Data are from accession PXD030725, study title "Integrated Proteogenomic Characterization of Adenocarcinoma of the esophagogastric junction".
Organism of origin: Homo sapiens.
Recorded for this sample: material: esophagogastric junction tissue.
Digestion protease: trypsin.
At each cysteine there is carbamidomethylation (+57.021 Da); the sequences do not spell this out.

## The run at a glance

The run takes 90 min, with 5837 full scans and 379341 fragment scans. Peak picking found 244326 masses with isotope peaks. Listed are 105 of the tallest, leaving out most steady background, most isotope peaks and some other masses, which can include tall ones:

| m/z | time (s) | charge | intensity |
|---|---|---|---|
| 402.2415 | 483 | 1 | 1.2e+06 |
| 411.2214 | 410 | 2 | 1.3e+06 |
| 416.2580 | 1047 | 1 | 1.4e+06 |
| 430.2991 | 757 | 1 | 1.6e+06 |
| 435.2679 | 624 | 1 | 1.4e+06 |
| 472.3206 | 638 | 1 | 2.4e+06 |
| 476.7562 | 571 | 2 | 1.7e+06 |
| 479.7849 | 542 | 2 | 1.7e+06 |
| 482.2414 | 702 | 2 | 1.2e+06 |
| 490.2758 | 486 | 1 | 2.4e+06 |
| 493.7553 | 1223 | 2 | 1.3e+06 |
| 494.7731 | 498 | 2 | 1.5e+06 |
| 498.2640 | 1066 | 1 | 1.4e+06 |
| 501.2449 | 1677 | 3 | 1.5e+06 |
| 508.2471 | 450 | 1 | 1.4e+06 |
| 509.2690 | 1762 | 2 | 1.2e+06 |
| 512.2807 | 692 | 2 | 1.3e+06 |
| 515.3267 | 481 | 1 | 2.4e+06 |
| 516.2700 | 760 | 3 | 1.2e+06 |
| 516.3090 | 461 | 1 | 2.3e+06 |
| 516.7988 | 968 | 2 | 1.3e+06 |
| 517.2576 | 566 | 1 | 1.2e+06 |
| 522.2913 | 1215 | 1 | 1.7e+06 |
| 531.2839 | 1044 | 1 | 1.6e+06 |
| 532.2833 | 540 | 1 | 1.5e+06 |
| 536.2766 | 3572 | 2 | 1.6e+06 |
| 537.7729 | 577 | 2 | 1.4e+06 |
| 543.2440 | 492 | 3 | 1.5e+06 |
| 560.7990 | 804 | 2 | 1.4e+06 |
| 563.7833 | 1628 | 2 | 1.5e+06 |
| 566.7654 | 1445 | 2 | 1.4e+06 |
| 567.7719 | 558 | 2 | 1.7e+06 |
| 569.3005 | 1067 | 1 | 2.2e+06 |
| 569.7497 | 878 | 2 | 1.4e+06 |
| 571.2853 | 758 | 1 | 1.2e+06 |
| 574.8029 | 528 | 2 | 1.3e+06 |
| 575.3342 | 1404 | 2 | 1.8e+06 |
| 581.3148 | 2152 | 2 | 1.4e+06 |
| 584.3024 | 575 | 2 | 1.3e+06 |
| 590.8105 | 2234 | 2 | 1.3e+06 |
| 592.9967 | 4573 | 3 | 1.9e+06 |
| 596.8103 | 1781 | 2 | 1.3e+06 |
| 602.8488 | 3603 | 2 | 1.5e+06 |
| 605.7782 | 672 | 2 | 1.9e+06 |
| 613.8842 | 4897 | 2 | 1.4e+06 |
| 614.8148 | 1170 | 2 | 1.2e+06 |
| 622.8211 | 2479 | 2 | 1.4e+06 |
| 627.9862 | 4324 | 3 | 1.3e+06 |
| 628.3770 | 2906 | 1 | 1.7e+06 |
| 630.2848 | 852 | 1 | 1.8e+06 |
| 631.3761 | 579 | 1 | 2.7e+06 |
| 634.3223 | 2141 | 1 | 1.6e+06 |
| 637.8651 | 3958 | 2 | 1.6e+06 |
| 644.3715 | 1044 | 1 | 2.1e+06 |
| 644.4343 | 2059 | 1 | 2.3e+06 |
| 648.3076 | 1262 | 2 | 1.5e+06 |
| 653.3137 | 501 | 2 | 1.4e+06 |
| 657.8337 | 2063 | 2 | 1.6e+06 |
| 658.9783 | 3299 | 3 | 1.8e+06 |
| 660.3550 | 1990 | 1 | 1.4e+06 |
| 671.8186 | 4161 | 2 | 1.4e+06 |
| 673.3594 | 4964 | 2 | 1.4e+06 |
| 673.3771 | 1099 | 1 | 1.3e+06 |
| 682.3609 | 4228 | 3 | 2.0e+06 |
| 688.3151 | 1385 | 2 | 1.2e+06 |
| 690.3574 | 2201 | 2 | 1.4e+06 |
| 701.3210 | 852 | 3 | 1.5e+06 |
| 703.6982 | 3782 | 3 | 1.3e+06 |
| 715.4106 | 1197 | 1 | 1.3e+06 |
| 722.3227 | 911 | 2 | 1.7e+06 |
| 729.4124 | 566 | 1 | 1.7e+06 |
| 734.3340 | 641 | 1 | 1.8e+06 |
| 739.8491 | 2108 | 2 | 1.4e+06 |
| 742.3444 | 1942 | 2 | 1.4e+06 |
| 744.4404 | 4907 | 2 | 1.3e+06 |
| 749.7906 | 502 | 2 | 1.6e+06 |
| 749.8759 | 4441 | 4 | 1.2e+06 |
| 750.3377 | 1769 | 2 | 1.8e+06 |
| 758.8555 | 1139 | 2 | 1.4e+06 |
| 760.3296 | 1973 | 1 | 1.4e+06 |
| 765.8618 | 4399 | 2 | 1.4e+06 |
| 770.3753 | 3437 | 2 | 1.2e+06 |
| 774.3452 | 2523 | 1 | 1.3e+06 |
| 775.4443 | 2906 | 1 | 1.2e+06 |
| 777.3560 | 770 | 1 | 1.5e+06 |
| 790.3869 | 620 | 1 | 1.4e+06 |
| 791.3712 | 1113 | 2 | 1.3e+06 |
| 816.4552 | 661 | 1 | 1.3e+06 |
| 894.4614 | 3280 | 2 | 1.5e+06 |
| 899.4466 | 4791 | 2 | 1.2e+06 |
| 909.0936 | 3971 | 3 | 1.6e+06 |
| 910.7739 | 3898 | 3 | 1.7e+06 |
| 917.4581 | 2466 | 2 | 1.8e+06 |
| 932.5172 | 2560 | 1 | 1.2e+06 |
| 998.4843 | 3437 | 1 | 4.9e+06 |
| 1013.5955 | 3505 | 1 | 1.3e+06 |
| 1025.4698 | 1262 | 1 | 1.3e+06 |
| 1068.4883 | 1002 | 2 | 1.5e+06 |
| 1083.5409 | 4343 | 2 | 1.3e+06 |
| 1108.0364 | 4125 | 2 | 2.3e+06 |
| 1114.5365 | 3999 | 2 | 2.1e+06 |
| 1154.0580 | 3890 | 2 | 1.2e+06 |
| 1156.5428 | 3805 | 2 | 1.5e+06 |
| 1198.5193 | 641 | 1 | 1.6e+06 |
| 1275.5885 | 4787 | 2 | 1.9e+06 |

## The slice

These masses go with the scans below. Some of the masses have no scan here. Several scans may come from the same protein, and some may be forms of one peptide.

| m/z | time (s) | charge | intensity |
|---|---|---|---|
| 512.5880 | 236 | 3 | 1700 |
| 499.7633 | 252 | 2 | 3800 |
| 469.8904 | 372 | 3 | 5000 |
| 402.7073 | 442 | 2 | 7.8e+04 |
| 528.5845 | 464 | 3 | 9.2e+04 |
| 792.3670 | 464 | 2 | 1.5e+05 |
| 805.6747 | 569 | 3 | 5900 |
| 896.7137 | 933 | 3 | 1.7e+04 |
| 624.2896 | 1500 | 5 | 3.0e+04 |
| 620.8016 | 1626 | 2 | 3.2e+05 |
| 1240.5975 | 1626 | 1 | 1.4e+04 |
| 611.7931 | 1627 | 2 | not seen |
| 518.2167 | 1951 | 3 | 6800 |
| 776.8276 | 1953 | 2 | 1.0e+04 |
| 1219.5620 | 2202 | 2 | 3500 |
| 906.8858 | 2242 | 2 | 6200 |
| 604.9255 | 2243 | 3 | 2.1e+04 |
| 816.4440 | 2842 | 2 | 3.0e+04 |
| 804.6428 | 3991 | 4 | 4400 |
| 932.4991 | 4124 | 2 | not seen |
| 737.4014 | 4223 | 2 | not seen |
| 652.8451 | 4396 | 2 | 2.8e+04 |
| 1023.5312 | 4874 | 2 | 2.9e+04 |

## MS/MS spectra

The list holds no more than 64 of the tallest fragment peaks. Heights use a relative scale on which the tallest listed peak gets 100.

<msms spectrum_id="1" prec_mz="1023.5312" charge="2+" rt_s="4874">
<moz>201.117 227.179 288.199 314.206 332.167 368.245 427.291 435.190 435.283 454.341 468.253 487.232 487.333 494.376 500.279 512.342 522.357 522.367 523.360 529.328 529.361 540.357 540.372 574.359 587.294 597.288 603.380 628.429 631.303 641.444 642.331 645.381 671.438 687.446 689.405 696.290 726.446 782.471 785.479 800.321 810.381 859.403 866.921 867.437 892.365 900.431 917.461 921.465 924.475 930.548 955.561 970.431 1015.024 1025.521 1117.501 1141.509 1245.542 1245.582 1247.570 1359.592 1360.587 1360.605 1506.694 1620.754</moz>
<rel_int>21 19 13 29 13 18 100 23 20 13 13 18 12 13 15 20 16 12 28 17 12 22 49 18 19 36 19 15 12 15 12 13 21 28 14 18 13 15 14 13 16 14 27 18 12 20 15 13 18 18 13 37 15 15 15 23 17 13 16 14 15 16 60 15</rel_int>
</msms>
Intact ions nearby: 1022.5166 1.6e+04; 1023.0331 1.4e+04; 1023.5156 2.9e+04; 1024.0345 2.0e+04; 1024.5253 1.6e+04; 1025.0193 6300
Annotated peaks:
314.21 → b3
427.29 → b4
468.25 → y4
522.37 → b5-H2O
540.37 → b5
597.29 → y5
687.45 → b6
726.45 → b7-H2O
810.38 → y15++
866.92 → y16++
970.43 → y9
1015.02 → p-NH3++
1117.50 → y10
1245.58 → y11
1359.59 → y13
1360.59 → y13 isotope
1360.61 → y13 isotope
1506.69 → y14
Candidate: SLLLLFGGQFASSQETYGK, very high
Source protein: tRNA (guanine(10)-N(2))-methyltransferase TRMT11 (TRMT11, Q7Z4G4)

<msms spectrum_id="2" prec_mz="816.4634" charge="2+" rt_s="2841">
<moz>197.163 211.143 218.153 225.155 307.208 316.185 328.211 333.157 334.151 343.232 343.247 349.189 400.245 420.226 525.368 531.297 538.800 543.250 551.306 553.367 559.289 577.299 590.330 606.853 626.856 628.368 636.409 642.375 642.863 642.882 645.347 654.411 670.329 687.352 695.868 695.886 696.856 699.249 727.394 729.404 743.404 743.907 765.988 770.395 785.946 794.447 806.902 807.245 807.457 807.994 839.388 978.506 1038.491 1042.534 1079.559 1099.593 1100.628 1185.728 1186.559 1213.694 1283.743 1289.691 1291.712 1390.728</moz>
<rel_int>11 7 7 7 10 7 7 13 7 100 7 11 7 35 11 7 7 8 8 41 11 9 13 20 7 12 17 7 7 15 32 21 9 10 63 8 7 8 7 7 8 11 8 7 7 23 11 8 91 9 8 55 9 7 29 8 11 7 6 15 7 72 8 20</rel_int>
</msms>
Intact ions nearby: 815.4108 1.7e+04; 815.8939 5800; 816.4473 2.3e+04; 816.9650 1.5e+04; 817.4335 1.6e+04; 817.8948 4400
Annotated peaks:
211.14 → internal PI
218.15 → y2
343.23 → b3
349.19 → y3
400.25 → b7-H2O++
420.23 → y4
553.37 → b5
590.33 → y6
606.85 → b11++
636.41 → b6-H2O
642.38 → b12++
645.35 → y12++
654.41 → b6
687.35 → y13-NH3++
695.87 → y13++
743.40 → b14++
743.91 → y14-NH3++
807.46 → p-H2O++
978.51 → y9
1079.56 → y10
1099.59 → b10
1283.74 → b12
1289.69 → y12
1390.73 → y13
Candidate: KLTPITYPQGLAMAK, high; alternatively KLTPITPYQGLAMAK, very low
Source protein: Ras-related C3 botulinum toxin substrate 1 (RAC1, P63000)

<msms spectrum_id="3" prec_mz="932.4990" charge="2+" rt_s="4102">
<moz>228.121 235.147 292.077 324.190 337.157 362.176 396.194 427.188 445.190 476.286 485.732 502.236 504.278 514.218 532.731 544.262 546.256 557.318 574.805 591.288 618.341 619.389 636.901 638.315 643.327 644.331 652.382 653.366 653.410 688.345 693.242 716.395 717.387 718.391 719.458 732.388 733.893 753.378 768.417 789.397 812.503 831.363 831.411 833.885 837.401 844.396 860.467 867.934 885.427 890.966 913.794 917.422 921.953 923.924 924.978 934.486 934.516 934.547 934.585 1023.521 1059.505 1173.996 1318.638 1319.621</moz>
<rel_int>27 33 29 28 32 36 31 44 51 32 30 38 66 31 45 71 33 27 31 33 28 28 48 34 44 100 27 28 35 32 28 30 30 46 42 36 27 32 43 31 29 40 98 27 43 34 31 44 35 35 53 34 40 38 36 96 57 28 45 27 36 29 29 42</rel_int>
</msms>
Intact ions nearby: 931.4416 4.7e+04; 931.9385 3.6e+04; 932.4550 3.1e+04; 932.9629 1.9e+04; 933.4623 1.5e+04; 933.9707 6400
Annotated peaks:
476.29 → a4
504.28 → b4
618.34 → y6
732.39 → y7
Candidate: FDKLCLELLNVGVESK, low
Source protein: Eukaryotic translation initiation factor 4 gamma 2 (EIF4G2, P78344), if the peptide is right

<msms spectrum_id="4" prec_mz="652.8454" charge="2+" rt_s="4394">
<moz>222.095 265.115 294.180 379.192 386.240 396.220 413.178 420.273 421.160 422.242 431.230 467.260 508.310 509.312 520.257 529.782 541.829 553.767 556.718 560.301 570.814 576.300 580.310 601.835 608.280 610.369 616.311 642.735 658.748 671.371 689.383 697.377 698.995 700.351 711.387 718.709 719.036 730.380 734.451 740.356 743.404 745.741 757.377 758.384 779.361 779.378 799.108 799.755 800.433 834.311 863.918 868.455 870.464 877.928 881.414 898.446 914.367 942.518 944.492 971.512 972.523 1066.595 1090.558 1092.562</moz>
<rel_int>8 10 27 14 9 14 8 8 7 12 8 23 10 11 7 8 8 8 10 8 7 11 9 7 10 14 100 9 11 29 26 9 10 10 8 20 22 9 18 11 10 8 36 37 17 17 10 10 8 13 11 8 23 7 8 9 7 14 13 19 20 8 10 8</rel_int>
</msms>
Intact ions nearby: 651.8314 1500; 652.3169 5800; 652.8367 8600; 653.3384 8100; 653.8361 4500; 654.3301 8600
Annotated peaks:
294.18 → b3-H2O
396.22 → internal PQGL
467.26 → internal PQGLA
508.31 → b5-H2O
616.31 → y6
671.37 → b6-H2O
689.38 → b6
779.38 → y7
971.51 → b9
972.52 → b9 isotope
1066.60 → b10-H2O
1090.56 → y10
Candidate: LTPITYPQGLAM, high
Source protein: Ras-related C3 botulinum toxin substrate 1 (RAC1, P63000)

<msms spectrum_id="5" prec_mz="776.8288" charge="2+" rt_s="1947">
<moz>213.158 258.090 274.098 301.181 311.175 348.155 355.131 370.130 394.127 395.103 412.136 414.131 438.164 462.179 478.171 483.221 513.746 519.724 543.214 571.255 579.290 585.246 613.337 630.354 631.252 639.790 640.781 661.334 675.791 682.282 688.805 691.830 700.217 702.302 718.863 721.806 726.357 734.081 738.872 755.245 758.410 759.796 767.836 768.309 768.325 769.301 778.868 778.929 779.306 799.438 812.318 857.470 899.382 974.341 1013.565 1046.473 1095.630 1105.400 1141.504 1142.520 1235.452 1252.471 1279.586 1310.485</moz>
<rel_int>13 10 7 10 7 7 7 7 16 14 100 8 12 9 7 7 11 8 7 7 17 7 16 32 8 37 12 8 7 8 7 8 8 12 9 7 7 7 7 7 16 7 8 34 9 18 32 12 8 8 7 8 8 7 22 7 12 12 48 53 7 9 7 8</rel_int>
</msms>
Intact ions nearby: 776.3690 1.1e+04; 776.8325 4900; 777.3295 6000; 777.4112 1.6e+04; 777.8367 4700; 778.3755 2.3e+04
Annotated peaks:
301.18 → y3
394.13 → b3-H2O
395.10 → b3-NH3
412.14 → b3
571.26 → y10++
579.29 → y5
639.79 → y11++
768.31 → p-NH3++
974.34 → b8
1105.40 → b9
1141.50 → y10
1235.45 → b10-NH3
1252.47 → b10
Candidate: CNHPCYAAMFGPK, high
Source protein: Cysteine-rich protein 1 (CRIP1, P50238)

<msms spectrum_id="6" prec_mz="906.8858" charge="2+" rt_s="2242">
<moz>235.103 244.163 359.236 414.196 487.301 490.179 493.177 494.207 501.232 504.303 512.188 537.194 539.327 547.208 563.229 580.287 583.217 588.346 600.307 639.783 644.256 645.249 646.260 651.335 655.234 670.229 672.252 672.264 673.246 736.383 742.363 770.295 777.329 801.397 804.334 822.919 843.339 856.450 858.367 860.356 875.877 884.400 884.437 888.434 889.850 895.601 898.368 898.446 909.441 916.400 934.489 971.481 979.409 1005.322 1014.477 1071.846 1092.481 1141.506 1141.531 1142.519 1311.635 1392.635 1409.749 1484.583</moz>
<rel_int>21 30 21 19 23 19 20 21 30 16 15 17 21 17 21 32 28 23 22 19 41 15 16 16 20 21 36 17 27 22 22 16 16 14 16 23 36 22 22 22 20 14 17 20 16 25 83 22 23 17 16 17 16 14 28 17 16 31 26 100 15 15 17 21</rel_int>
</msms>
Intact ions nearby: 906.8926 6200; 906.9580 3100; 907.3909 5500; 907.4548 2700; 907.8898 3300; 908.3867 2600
Against scan 5, this peptide measures about 260.11 Da heavier. Shared peaks include that scan's y10 and y11++. Moved by the same mass: scan 5's b3 to 672.25 (b5 here).
Annotated peaks:
244.16 → y2
639.78 → y11++
644.26 → a5
655.23 → b5-NH3
672.25 → b5
858.37 → y14++
884.44 → y8
898.37 → p-NH3++
1141.51 → y10
1392.64 → y12
Candidate: PYCNHPCYAAMFGPK, low
Source protein: Cysteine-rich protein 1 (CRIP1, P50238), if the peptide is right

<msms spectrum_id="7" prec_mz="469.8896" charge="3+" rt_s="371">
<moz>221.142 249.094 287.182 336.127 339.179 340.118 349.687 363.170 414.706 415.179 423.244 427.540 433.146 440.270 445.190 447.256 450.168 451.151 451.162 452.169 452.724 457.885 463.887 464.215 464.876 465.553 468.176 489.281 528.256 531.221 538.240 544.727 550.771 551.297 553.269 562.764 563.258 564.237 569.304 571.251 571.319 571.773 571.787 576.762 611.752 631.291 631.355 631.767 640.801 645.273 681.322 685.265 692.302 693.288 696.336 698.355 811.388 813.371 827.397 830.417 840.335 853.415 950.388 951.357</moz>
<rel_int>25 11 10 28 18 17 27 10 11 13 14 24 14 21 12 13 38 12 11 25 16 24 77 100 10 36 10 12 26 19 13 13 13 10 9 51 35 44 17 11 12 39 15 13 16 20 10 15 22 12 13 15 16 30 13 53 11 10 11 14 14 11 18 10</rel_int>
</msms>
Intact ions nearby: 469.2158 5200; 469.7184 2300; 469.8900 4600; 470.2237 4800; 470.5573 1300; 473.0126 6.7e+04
Annotated peaks:
249.09 → b2-NH3
336.13 → b3-NH3
423.24 → y3-NH3
440.27 → y3
445.19 → internal SDLE
450.17 → b4-H2O
451.16 → b4-NH3
463.89 → p-H2O+++
464.22 → p-NH3+++
468.18 → b4
528.26 → y8++
551.30 → y4-H2O
562.76 → y9-H2O++
563.26 → b5-H2O
564.24 → b5-NH3
571.77 → y9++
681.32 → y5-NH3
692.30 → b6-H2O
693.29 → b6-NH3
698.36 → y5
827.40 → y6
950.39 → b8-H2O
951.36 → b8-NH3
Candidate: QHSDLEEEHRK, very high
Source protein: Golgi integral membrane protein 4 (GOLIM4, O00461)

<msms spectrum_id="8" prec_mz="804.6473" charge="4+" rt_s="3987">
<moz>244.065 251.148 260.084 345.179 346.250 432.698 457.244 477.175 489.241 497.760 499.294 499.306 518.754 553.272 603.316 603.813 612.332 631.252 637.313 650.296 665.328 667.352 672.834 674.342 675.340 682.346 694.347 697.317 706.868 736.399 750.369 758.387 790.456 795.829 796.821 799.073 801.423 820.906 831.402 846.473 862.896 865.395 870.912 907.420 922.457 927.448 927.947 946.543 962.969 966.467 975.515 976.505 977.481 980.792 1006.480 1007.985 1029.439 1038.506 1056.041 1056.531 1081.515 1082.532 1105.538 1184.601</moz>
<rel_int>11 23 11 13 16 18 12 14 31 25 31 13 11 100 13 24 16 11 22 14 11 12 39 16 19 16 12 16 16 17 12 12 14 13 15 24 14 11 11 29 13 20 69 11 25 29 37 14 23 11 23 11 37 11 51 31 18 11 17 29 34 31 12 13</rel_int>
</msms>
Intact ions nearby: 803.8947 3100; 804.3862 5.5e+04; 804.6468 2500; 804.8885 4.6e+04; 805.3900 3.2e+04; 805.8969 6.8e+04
Annotated peaks:
432.70 → b7++
489.24 → b8++
553.27 → b9++
637.31 → b11-H2O++
650.30 → b5
672.83 → b12-H2O++
697.32 → y11++
870.91 → y14++
927.45 → y15++
927.95 → y15++ isotope
962.97 → y16++
977.48 → b8
1006.48 → y17++
1029.44 → y8
1105.54 → b9
Candidate: FLHDHVDLQVSALYALQVHCYNSNFPK, high
Source protein: Eukaryotic translation initiation factor 4 gamma 2 (EIF4G2, P78344)

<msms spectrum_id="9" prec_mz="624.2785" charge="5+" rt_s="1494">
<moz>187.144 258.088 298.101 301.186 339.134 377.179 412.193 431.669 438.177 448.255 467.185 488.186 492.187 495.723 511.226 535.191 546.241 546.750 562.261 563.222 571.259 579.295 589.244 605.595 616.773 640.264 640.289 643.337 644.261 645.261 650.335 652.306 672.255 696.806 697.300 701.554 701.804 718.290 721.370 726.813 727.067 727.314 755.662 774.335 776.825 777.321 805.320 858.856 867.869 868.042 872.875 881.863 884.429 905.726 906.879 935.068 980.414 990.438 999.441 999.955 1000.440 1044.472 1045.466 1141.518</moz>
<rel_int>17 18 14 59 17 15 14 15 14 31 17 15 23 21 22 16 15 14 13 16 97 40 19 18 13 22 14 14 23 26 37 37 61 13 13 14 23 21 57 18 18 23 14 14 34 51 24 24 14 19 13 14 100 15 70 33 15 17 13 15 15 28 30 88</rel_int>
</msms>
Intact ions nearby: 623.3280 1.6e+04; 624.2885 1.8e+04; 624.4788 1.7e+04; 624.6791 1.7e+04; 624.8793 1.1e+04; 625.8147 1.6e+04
Relative to scan 5, the neutral mass is about 1564.71 Da heavier. Shared peaks include that scan's y3, y5, y10 and y10++.
Annotated peaks:
187.14 → a2
258.09 → internal PC
301.19 → y3
448.26 → y4
467.19 → internal AEHE
492.19 → internal PCYA
562.26 → y5-NH3
571.26 → y10++
579.30 → y5
650.34 → y6
672.26 → internal PYCNH
696.81 → y12++
721.37 → y7
776.83 → y13++
777.32 → y13++ isotope
884.43 → y8
905.73 → y24+++
906.88 → y15++
980.41 → b18-NH3++
999.44 → y17++
1044.47 → y9
1141.52 → y10
Candidate: TLTSGGHAEHEGKPYCNHPCYAAMFGPK, high
Source protein: Cysteine-rich protein 1 (CRIP1, P50238)

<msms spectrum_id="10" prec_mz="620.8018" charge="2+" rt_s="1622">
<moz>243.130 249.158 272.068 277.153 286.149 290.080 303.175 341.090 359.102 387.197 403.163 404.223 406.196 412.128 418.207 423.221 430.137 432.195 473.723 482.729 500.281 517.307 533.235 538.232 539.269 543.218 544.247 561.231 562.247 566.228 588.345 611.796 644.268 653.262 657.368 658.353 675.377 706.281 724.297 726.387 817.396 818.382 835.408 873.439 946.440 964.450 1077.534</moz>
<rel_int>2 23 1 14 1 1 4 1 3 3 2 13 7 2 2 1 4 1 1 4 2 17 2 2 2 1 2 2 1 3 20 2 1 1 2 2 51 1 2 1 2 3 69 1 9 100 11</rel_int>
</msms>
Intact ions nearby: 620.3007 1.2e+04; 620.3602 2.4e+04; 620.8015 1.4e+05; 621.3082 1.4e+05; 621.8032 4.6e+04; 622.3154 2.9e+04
Annotated peaks:
249.16 → a2
272.07 → internal EC-H2O
277.15 → b2
286.15 → y2-NH3
290.08 → internal EC
303.18 → y2
387.20 → y3-NH3
403.16 → internal LEC
404.22 → y3
406.20 → b3
418.21 → y7++
473.72 → y8-H2O++
482.73 → y8++
500.28 → y4-NH3
517.31 → y4
538.23 → a4
539.27 → y9++
566.23 → b4
588.35 → y5
611.80 → p-H2O++
653.26 → b5
657.37 → y6-H2O
658.35 → y6-NH3
675.38 → y6
706.28 → b6-H2O
724.30 → b6
817.40 → y7-H2O
818.38 → y7-NH3
835.41 → y7
946.44 → y8-H2O
964.45 → y8
1077.53 → y9
Candidate: YLECSALTQR, very high
Source protein: Ras-related C3 botulinum toxin substrate 1 (RAC1, P63000) (or a close relative)

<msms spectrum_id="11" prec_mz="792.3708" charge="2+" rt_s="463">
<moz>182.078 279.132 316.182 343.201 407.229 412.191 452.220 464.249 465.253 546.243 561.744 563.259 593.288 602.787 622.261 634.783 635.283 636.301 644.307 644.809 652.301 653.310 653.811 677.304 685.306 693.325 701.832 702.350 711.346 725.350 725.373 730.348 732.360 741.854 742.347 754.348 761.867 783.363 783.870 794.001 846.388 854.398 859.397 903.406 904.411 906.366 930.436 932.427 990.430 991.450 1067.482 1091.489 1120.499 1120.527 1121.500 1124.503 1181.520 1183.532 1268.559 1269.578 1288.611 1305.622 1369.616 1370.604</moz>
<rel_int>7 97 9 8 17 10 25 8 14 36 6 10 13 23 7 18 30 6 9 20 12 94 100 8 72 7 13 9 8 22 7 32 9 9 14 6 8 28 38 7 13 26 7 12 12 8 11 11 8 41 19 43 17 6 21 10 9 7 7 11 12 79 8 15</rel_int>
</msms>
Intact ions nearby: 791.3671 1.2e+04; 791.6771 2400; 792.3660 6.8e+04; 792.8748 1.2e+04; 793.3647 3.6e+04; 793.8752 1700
Annotated peaks:
182.08 → y1
279.13 → y2
316.18 → b3
407.23 → y3
452.22 → internal HEGK
464.25 → y4
593.29 → y5
634.78 → y12++
636.30 → b7-H2O
644.31 → b13-H2O++
644.81 → b13-NH3++
653.31 → b13++
653.81 → b13++ isotope
685.31 → y13++
693.33 → b14-NH3++
701.83 → b14++
725.35 → b8
730.35 → y6
741.85 → y14++
783.36 → p-H2O++
783.87 → p-NH3++
854.40 → b9
859.40 → y7
930.44 → y8
991.45 → b10
1067.48 → y9
1120.50 → b11
1121.50 → b11 isotope
1124.50 → y10
1181.52 → y11
1268.56 → y12
1288.61 → b13-NH3
1305.62 → b13
1369.62 → y13
Candidate: TLTSGGHAEHEGKPY, very high
Source protein: Cysteine-rich protein 1 (CRIP1, P50238)

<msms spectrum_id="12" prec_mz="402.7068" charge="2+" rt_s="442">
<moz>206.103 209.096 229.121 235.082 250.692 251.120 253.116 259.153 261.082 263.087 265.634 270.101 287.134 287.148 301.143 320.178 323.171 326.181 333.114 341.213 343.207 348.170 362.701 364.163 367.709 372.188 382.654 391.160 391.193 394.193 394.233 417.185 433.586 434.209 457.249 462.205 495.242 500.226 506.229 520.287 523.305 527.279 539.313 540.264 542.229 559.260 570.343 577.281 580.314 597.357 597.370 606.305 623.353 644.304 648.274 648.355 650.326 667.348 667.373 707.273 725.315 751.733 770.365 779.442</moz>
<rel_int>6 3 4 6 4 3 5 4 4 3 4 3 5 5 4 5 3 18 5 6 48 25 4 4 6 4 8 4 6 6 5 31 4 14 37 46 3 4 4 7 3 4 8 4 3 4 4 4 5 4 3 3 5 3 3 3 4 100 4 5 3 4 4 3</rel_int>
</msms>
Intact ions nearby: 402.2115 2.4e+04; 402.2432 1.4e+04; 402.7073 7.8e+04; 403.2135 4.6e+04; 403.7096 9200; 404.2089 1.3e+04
Annotated peaks: none made
Candidate: unknown

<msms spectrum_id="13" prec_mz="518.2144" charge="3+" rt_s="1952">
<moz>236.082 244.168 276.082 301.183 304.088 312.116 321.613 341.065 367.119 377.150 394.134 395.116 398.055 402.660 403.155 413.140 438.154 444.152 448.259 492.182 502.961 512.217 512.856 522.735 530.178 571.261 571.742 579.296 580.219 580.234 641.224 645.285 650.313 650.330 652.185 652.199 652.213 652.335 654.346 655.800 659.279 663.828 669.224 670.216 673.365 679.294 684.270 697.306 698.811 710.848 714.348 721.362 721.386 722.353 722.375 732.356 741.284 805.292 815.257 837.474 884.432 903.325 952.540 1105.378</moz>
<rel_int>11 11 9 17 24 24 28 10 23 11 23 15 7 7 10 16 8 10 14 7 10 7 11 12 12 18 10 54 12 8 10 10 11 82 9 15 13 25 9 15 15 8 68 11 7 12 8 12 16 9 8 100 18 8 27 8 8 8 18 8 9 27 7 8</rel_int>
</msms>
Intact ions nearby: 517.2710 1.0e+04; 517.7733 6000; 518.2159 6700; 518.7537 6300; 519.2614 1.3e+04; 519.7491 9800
The same neutral mass as scan 5, in a different charge state and at about the same time. Shared peaks include that scan's y3, y5 and y10++.
Annotated peaks:
244.17 → y2
301.18 → y3
394.13 → b3-H2O
395.12 → b3-NH3
448.26 → y4
512.22 → p-H2O+++
522.74 → y9++
571.26 → y10++
579.30 → y5
641.22 → a5
650.33 → y6
652.20 → b5-NH3
669.22 → b5
721.36 → y7
815.26 → b6-NH3
884.43 → y8
903.33 → b7
Candidate: CNHPCYAAMFGPK, very high
Source protein: Cysteine-rich protein 1 (CRIP1, P50238)

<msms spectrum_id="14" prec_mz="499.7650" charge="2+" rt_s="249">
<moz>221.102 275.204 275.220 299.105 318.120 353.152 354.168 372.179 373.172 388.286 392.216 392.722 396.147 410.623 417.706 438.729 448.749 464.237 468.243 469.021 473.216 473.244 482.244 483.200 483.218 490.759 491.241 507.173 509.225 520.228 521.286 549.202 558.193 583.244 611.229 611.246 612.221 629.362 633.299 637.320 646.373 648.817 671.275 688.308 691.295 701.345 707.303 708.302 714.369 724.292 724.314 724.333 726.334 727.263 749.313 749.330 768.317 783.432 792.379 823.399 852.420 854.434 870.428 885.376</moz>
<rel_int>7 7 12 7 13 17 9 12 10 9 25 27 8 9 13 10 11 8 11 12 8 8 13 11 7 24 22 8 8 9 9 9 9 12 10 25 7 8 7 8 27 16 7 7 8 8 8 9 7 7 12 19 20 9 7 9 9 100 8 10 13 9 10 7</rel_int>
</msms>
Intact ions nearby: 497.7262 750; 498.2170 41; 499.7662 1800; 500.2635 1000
Annotated peaks:
275.20 → y2
353.15 → b3
388.29 → y3
392.22 → y6++
396.15 → internal HEE
417.71 → b7-H2O++
490.76 → p-H2O++
491.24 → p-NH3++
583.24 → a5
611.25 → b5
629.36 → y5-NH3
646.37 → y5
707.30 → b6-NH3
724.33 → b6
783.43 → y6
852.42 → b7
Candidate: SQHEELKK, high
Source protein: Golgi integral membrane protein 4 (GOLIM4, O00461)

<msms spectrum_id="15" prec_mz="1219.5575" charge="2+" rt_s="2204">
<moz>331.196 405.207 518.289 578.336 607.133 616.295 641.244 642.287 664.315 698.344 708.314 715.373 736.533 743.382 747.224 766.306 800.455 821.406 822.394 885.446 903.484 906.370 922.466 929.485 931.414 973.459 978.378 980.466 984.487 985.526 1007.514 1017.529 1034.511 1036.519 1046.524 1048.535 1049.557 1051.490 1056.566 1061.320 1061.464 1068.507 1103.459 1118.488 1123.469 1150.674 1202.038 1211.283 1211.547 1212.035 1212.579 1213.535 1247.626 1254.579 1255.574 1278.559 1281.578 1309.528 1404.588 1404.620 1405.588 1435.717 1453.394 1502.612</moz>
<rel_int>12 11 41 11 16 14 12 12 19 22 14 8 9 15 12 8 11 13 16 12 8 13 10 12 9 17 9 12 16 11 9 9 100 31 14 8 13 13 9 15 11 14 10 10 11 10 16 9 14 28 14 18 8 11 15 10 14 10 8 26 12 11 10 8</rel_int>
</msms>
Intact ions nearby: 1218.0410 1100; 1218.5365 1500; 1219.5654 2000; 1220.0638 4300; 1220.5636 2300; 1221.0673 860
Annotated peaks:
331.20 → y3
405.21 → b3
518.29 → b4
821.41 → b7
1034.51 → b9
1123.47 → y11
1404.62 → y14
Candidate: LQYISSEVNPPSDETDSSSAPSK, moderate
Source protein: Eukaryotic translation initiation factor 4 gamma 2 (EIF4G2, P78344), if the peptide is right

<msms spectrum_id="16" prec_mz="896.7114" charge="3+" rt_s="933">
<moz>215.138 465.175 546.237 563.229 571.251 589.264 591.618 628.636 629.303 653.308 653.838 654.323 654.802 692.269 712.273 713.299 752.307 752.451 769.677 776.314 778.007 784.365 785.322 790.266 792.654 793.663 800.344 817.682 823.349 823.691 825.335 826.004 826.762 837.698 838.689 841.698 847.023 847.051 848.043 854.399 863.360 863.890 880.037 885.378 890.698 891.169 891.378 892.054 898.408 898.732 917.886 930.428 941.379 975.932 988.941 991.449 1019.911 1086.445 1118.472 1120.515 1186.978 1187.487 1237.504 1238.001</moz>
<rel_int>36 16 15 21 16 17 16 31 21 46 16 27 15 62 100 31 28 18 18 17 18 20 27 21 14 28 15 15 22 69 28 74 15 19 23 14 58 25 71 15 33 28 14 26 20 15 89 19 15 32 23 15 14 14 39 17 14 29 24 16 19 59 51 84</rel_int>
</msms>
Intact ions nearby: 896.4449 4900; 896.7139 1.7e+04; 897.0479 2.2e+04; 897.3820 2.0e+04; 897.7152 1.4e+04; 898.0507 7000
Compared with scan 11, this peptide measures about 1104.39 Da heavier. Shared peaks include scan 11's b9, b10, b11 and b13++. Shifted by that mass, divided by the ion's charge: that scan's y12++ to 1186.98 (y21++ here), y13++ to 1237.50 (y22++ here).
Annotated peaks:
215.14 → b2
563.23 → internal PCYAA
589.26 → b12++
653.31 → b13++
654.32 → b7
692.27 → y11++
712.27 → y6
776.31 → y13-NH3++
825.34 → y22+++
854.40 → b9
890.70 → p-H2O+++
917.89 → y15++
988.94 → b18++
991.45 → b10
1086.45 → y18++
1120.52 → b11
1186.98 → y21++
1237.50 → y22++
1238.00 → y22++ isotope
Candidate: TLTSGGHAEHEGKPYCNHPCYAAM, high
Source protein: Cysteine-rich protein 1 (CRIP1, P50238)

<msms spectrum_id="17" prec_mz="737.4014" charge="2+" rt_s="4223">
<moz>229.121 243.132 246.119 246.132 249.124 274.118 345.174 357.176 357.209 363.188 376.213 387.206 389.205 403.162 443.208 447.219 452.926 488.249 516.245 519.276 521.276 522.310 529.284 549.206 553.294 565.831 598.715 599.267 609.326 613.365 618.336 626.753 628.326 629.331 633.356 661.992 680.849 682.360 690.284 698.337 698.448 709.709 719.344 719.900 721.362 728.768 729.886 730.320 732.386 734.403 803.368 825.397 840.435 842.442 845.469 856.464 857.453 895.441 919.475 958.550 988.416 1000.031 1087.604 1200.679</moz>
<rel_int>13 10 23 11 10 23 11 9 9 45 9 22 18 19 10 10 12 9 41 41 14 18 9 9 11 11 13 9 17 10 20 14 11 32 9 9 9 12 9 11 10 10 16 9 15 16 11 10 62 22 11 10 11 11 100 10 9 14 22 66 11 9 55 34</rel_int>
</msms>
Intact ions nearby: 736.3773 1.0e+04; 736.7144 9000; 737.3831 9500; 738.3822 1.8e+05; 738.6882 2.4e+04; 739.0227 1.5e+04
Annotated peaks:
243.13 → internal LE
274.12 → b2
345.17 → y3-H2O
363.19 → y3
387.21 → b3
403.16 → internal CLE
488.25 → a4
516.25 → b4
519.28 → y5
618.34 → y6
629.33 → b5
680.85 → y12++
732.39 → y7
845.47 → y8
856.46 → b7
958.55 → y9
1087.60 → y10
1200.68 → y11
Candidate: LCLELLNVGVESK, very high
Source protein: Eukaryotic translation initiation factor 4 gamma 2 (EIF4G2, P78344)

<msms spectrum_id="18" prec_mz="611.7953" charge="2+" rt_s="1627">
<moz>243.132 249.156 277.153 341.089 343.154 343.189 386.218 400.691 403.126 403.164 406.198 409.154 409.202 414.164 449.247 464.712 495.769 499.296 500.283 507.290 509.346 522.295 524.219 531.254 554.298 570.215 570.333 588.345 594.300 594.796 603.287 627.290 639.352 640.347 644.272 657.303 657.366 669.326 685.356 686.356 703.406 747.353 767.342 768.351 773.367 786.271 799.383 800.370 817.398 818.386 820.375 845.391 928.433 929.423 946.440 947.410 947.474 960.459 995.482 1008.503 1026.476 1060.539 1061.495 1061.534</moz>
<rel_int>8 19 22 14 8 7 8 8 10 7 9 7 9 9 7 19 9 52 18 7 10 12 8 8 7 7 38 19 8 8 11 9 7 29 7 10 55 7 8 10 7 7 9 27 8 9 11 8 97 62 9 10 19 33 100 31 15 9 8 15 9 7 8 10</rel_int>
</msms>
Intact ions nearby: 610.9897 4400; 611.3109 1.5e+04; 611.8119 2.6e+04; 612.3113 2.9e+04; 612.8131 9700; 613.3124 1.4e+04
Relative to scan 10, the neutral mass is about 18.01 Da lighter. Shared peaks include that scan's b2 and b3. Shifted by that mass: scan 10's y3 to 386.22, y4 to 499.30, y5 to 570.33, y6 to 657.37, y7 to 817.40.
Annotated peaks:
243.13 → internal LE
249.16 → a2
277.15 → b2
386.22 → y3
400.69 → y7-NH3++
403.16 → internal LEC
406.20 → b3
409.20 → y7++
464.71 → y8-H2O++
499.30 → y4
570.33 → y5
603.29 → p-NH3++
639.35 → y6-H2O
640.35 → y6-NH3
657.37 → y6
799.38 → y7-H2O
800.37 → y7-NH3
817.40 → y7
928.43 → y8-H2O
929.42 → y8-NH3
946.44 → y8
Candidate: YLECSALT(-h2o)QR, high
Source protein: Ras-related C3 botulinum toxin substrate 1 (RAC1, P63000) (or a close relative)

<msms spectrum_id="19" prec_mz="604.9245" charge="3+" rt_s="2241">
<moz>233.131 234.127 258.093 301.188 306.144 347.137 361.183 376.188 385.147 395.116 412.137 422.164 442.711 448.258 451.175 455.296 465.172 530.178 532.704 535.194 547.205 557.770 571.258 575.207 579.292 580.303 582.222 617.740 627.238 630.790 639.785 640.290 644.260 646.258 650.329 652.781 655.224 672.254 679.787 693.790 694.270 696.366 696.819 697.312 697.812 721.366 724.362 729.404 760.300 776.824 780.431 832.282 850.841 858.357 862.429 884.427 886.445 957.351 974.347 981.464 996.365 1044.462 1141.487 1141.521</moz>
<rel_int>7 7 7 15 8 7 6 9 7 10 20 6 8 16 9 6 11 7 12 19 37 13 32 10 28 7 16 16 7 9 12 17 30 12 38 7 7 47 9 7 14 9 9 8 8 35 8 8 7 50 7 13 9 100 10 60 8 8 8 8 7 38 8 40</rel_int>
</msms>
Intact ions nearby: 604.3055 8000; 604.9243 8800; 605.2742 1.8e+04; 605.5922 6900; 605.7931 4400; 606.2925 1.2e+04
Against scan 5, the neutral mass is about 260.11 Da heavier. Recurring here: that scan's y3, y5, y10, y10++ and y11++. Shifted by that mass: that scan's b3 to 672.25 (b5 here).
Annotated peaks:
233.13 → a2
301.19 → y3
306.14 → internal YAA
361.18 → y7++
412.14 → internal CNH
448.26 → y4
465.17 → b7++
535.19 → b4
571.26 → y10++
579.29 → y5
582.22 → b9++
617.74 → b10++
639.79 → y11++
640.29 → y11++ isotope
644.26 → a5
650.33 → y6
655.22 → b5-NH3
672.25 → b5
694.27 → internal PCYAAM
696.82 → y12++
721.37 → y7
776.82 → y13++
858.36 → y14++
884.43 → y8
1044.46 → y9
1141.52 → y10
Candidate: PYCNHPCYAAMFGPK, very high
Source protein: Cysteine-rich protein 1 (CRIP1, P50238)

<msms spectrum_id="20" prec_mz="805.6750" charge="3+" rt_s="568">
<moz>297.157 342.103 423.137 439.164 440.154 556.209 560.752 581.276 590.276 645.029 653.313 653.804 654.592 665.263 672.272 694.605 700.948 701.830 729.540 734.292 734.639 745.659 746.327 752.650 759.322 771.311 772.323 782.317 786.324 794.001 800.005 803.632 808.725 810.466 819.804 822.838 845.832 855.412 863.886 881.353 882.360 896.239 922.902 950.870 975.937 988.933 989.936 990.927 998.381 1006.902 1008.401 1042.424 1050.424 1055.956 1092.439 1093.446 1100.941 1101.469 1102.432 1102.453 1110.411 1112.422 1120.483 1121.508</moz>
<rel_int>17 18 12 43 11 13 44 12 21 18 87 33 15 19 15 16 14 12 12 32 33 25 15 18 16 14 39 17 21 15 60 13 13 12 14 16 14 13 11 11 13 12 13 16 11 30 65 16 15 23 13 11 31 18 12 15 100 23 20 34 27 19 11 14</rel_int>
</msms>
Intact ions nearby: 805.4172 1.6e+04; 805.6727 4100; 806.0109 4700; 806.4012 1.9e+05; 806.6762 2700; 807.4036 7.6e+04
Compared with scan 16, the neutral mass is about 273.11 Da lighter. Shared peaks include scan 16's b13++ and b18++. Shifted by that mass, divided by the ion's charge: that scan's y6 to 439.16 (y3 here), y21++ to 1050.42 (y18++ here), y22++ to 1100.94 (y19++ here).
Annotated peaks:
439.16 → y3
560.75 → b11++
653.31 → b13++
701.83 → b14++
772.32 → y12-H2O++
800.01 → p-NH3+++
845.83 → y13++
881.35 → y14++
988.93 → b18++
998.38 → y17-NH3++
1006.90 → y17++
1050.42 → y18++
1092.44 → y19-NH3++
1100.94 → y19++
1110.41 → y8
1120.48 → b11
Candidate: TLTSGGHAEHEGKPYCNHPCY, high
Source protein: Cysteine-rich protein 1 (CRIP1, P50238)

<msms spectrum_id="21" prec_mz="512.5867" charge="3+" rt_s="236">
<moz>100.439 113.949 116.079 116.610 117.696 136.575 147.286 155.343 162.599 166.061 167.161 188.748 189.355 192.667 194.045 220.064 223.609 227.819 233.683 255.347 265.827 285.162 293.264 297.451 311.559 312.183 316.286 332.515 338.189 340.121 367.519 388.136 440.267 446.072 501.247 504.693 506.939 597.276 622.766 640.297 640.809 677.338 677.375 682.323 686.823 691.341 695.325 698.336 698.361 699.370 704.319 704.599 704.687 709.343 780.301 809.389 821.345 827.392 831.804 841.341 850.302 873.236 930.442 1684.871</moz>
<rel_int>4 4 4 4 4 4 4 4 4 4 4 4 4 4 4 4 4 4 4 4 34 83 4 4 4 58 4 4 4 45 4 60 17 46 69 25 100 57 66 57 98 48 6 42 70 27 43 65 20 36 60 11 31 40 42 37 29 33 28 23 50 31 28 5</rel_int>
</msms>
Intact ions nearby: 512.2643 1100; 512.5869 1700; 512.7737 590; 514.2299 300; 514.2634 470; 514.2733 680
Compared with scan 7, this peptide measures about 128.09 Da heavier. Shared peaks include that scan's y3, y5 and y6.
Annotated peaks:
285.16 → y4++
340.12 → internal HSD
440.27 → y3
640.30 → y10++
686.82 → b11-NH3++
691.34 → b6-H2O
695.33 → b11++
698.36 → y5
704.32 → y11++
709.34 → b6
809.39 → y6-H2O
827.39 → y6
Candidate: KQHSDLEEEHRK, very high
Source protein: Golgi integral membrane protein 4 (GOLIM4, O00461)

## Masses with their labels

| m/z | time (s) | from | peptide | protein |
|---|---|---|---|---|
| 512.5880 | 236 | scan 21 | KQHSDLEEEHRK | GOLIM4 |
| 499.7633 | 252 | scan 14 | SQHEELKK | GOLIM4 |
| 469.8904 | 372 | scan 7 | QHSDLEEEHRK | GOLIM4 |
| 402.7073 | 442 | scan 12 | unlabelled | - |
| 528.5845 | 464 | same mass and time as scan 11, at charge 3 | TLTSGGHAEHEGKPY | CRIP1 |
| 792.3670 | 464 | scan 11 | TLTSGGHAEHEGKPY | CRIP1 |
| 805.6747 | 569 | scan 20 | TLTSGGHAEHEGKPYCNHPCY | CRIP1 |
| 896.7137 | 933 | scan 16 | TLTSGGHAEHEGKPYCNHPCYAAM | CRIP1 |
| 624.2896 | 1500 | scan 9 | TLTSGGHAEHEGKPYCNHPCYAAMFGPK | CRIP1 |
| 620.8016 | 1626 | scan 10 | YLECSALTQR | RAC1 (or a close relative) |
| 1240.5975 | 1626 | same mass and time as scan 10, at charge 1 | YLECSALTQR | RAC1 (or a close relative) |
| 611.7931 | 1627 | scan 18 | YLECSALT(-h2o)QR | RAC1 (or a close relative) |
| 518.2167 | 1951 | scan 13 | CNHPCYAAMFGPK | CRIP1 |
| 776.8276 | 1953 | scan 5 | CNHPCYAAMFGPK | CRIP1 |
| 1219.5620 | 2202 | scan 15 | LQYISSEVNPPSDETDSSSAPSK (uncertain) | EIF4G2, if the peptide is right |
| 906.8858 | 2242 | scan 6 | PYCNHPCYAAMFGPK (uncertain) | CRIP1, if the peptide is right |
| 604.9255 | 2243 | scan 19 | PYCNHPCYAAMFGPK | CRIP1 |
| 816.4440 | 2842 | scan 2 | KLTPITYPQGLAMAK | RAC1 |
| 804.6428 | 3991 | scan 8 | FLHDHVDLQVSALYALQVHCYNSNFPK | EIF4G2 |
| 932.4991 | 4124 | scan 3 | FDKLCLELLNVGVESK (uncertain) | EIF4G2, if the peptide is right |
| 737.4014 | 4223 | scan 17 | LCLELLNVGVESK | EIF4G2 |
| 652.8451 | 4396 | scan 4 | LTPITYPQGLAM | RAC1 |
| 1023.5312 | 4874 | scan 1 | SLLLLFGGQFASSQETYGK | TRMT11 |

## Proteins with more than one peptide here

- Scans 2, 4, 10 and 18: 3 peptides of Ras-related C3 botulinum toxin substrate 1 (RAC1, P63000). These scans cover residues 133-147 and 154-163 of its 192 residues. 1 of the peptides could also come from a close relative.
- Scans 5, 9, 11, 13, 16, 19 and 20: 6 peptides of Cysteine-rich protein 1 (CRIP1, P50238). These scans cover residues 37-64 of its 77 residues. Scan 6 may belong here too.
- Scans 7, 14 and 21: 3 peptides of Golgi integral membrane protein 4 (GOLIM4, O00461). These scans cover residues 123-141 of its 696 residues.
- Scans 8 and 17: 2 peptides of Eukaryotic translation initiation factor 4 gamma 2 (EIF4G2, P78344). These scans cover residues 96-108 and 819-845 of its 907 residues. Scans 3 and 15 may belong here too.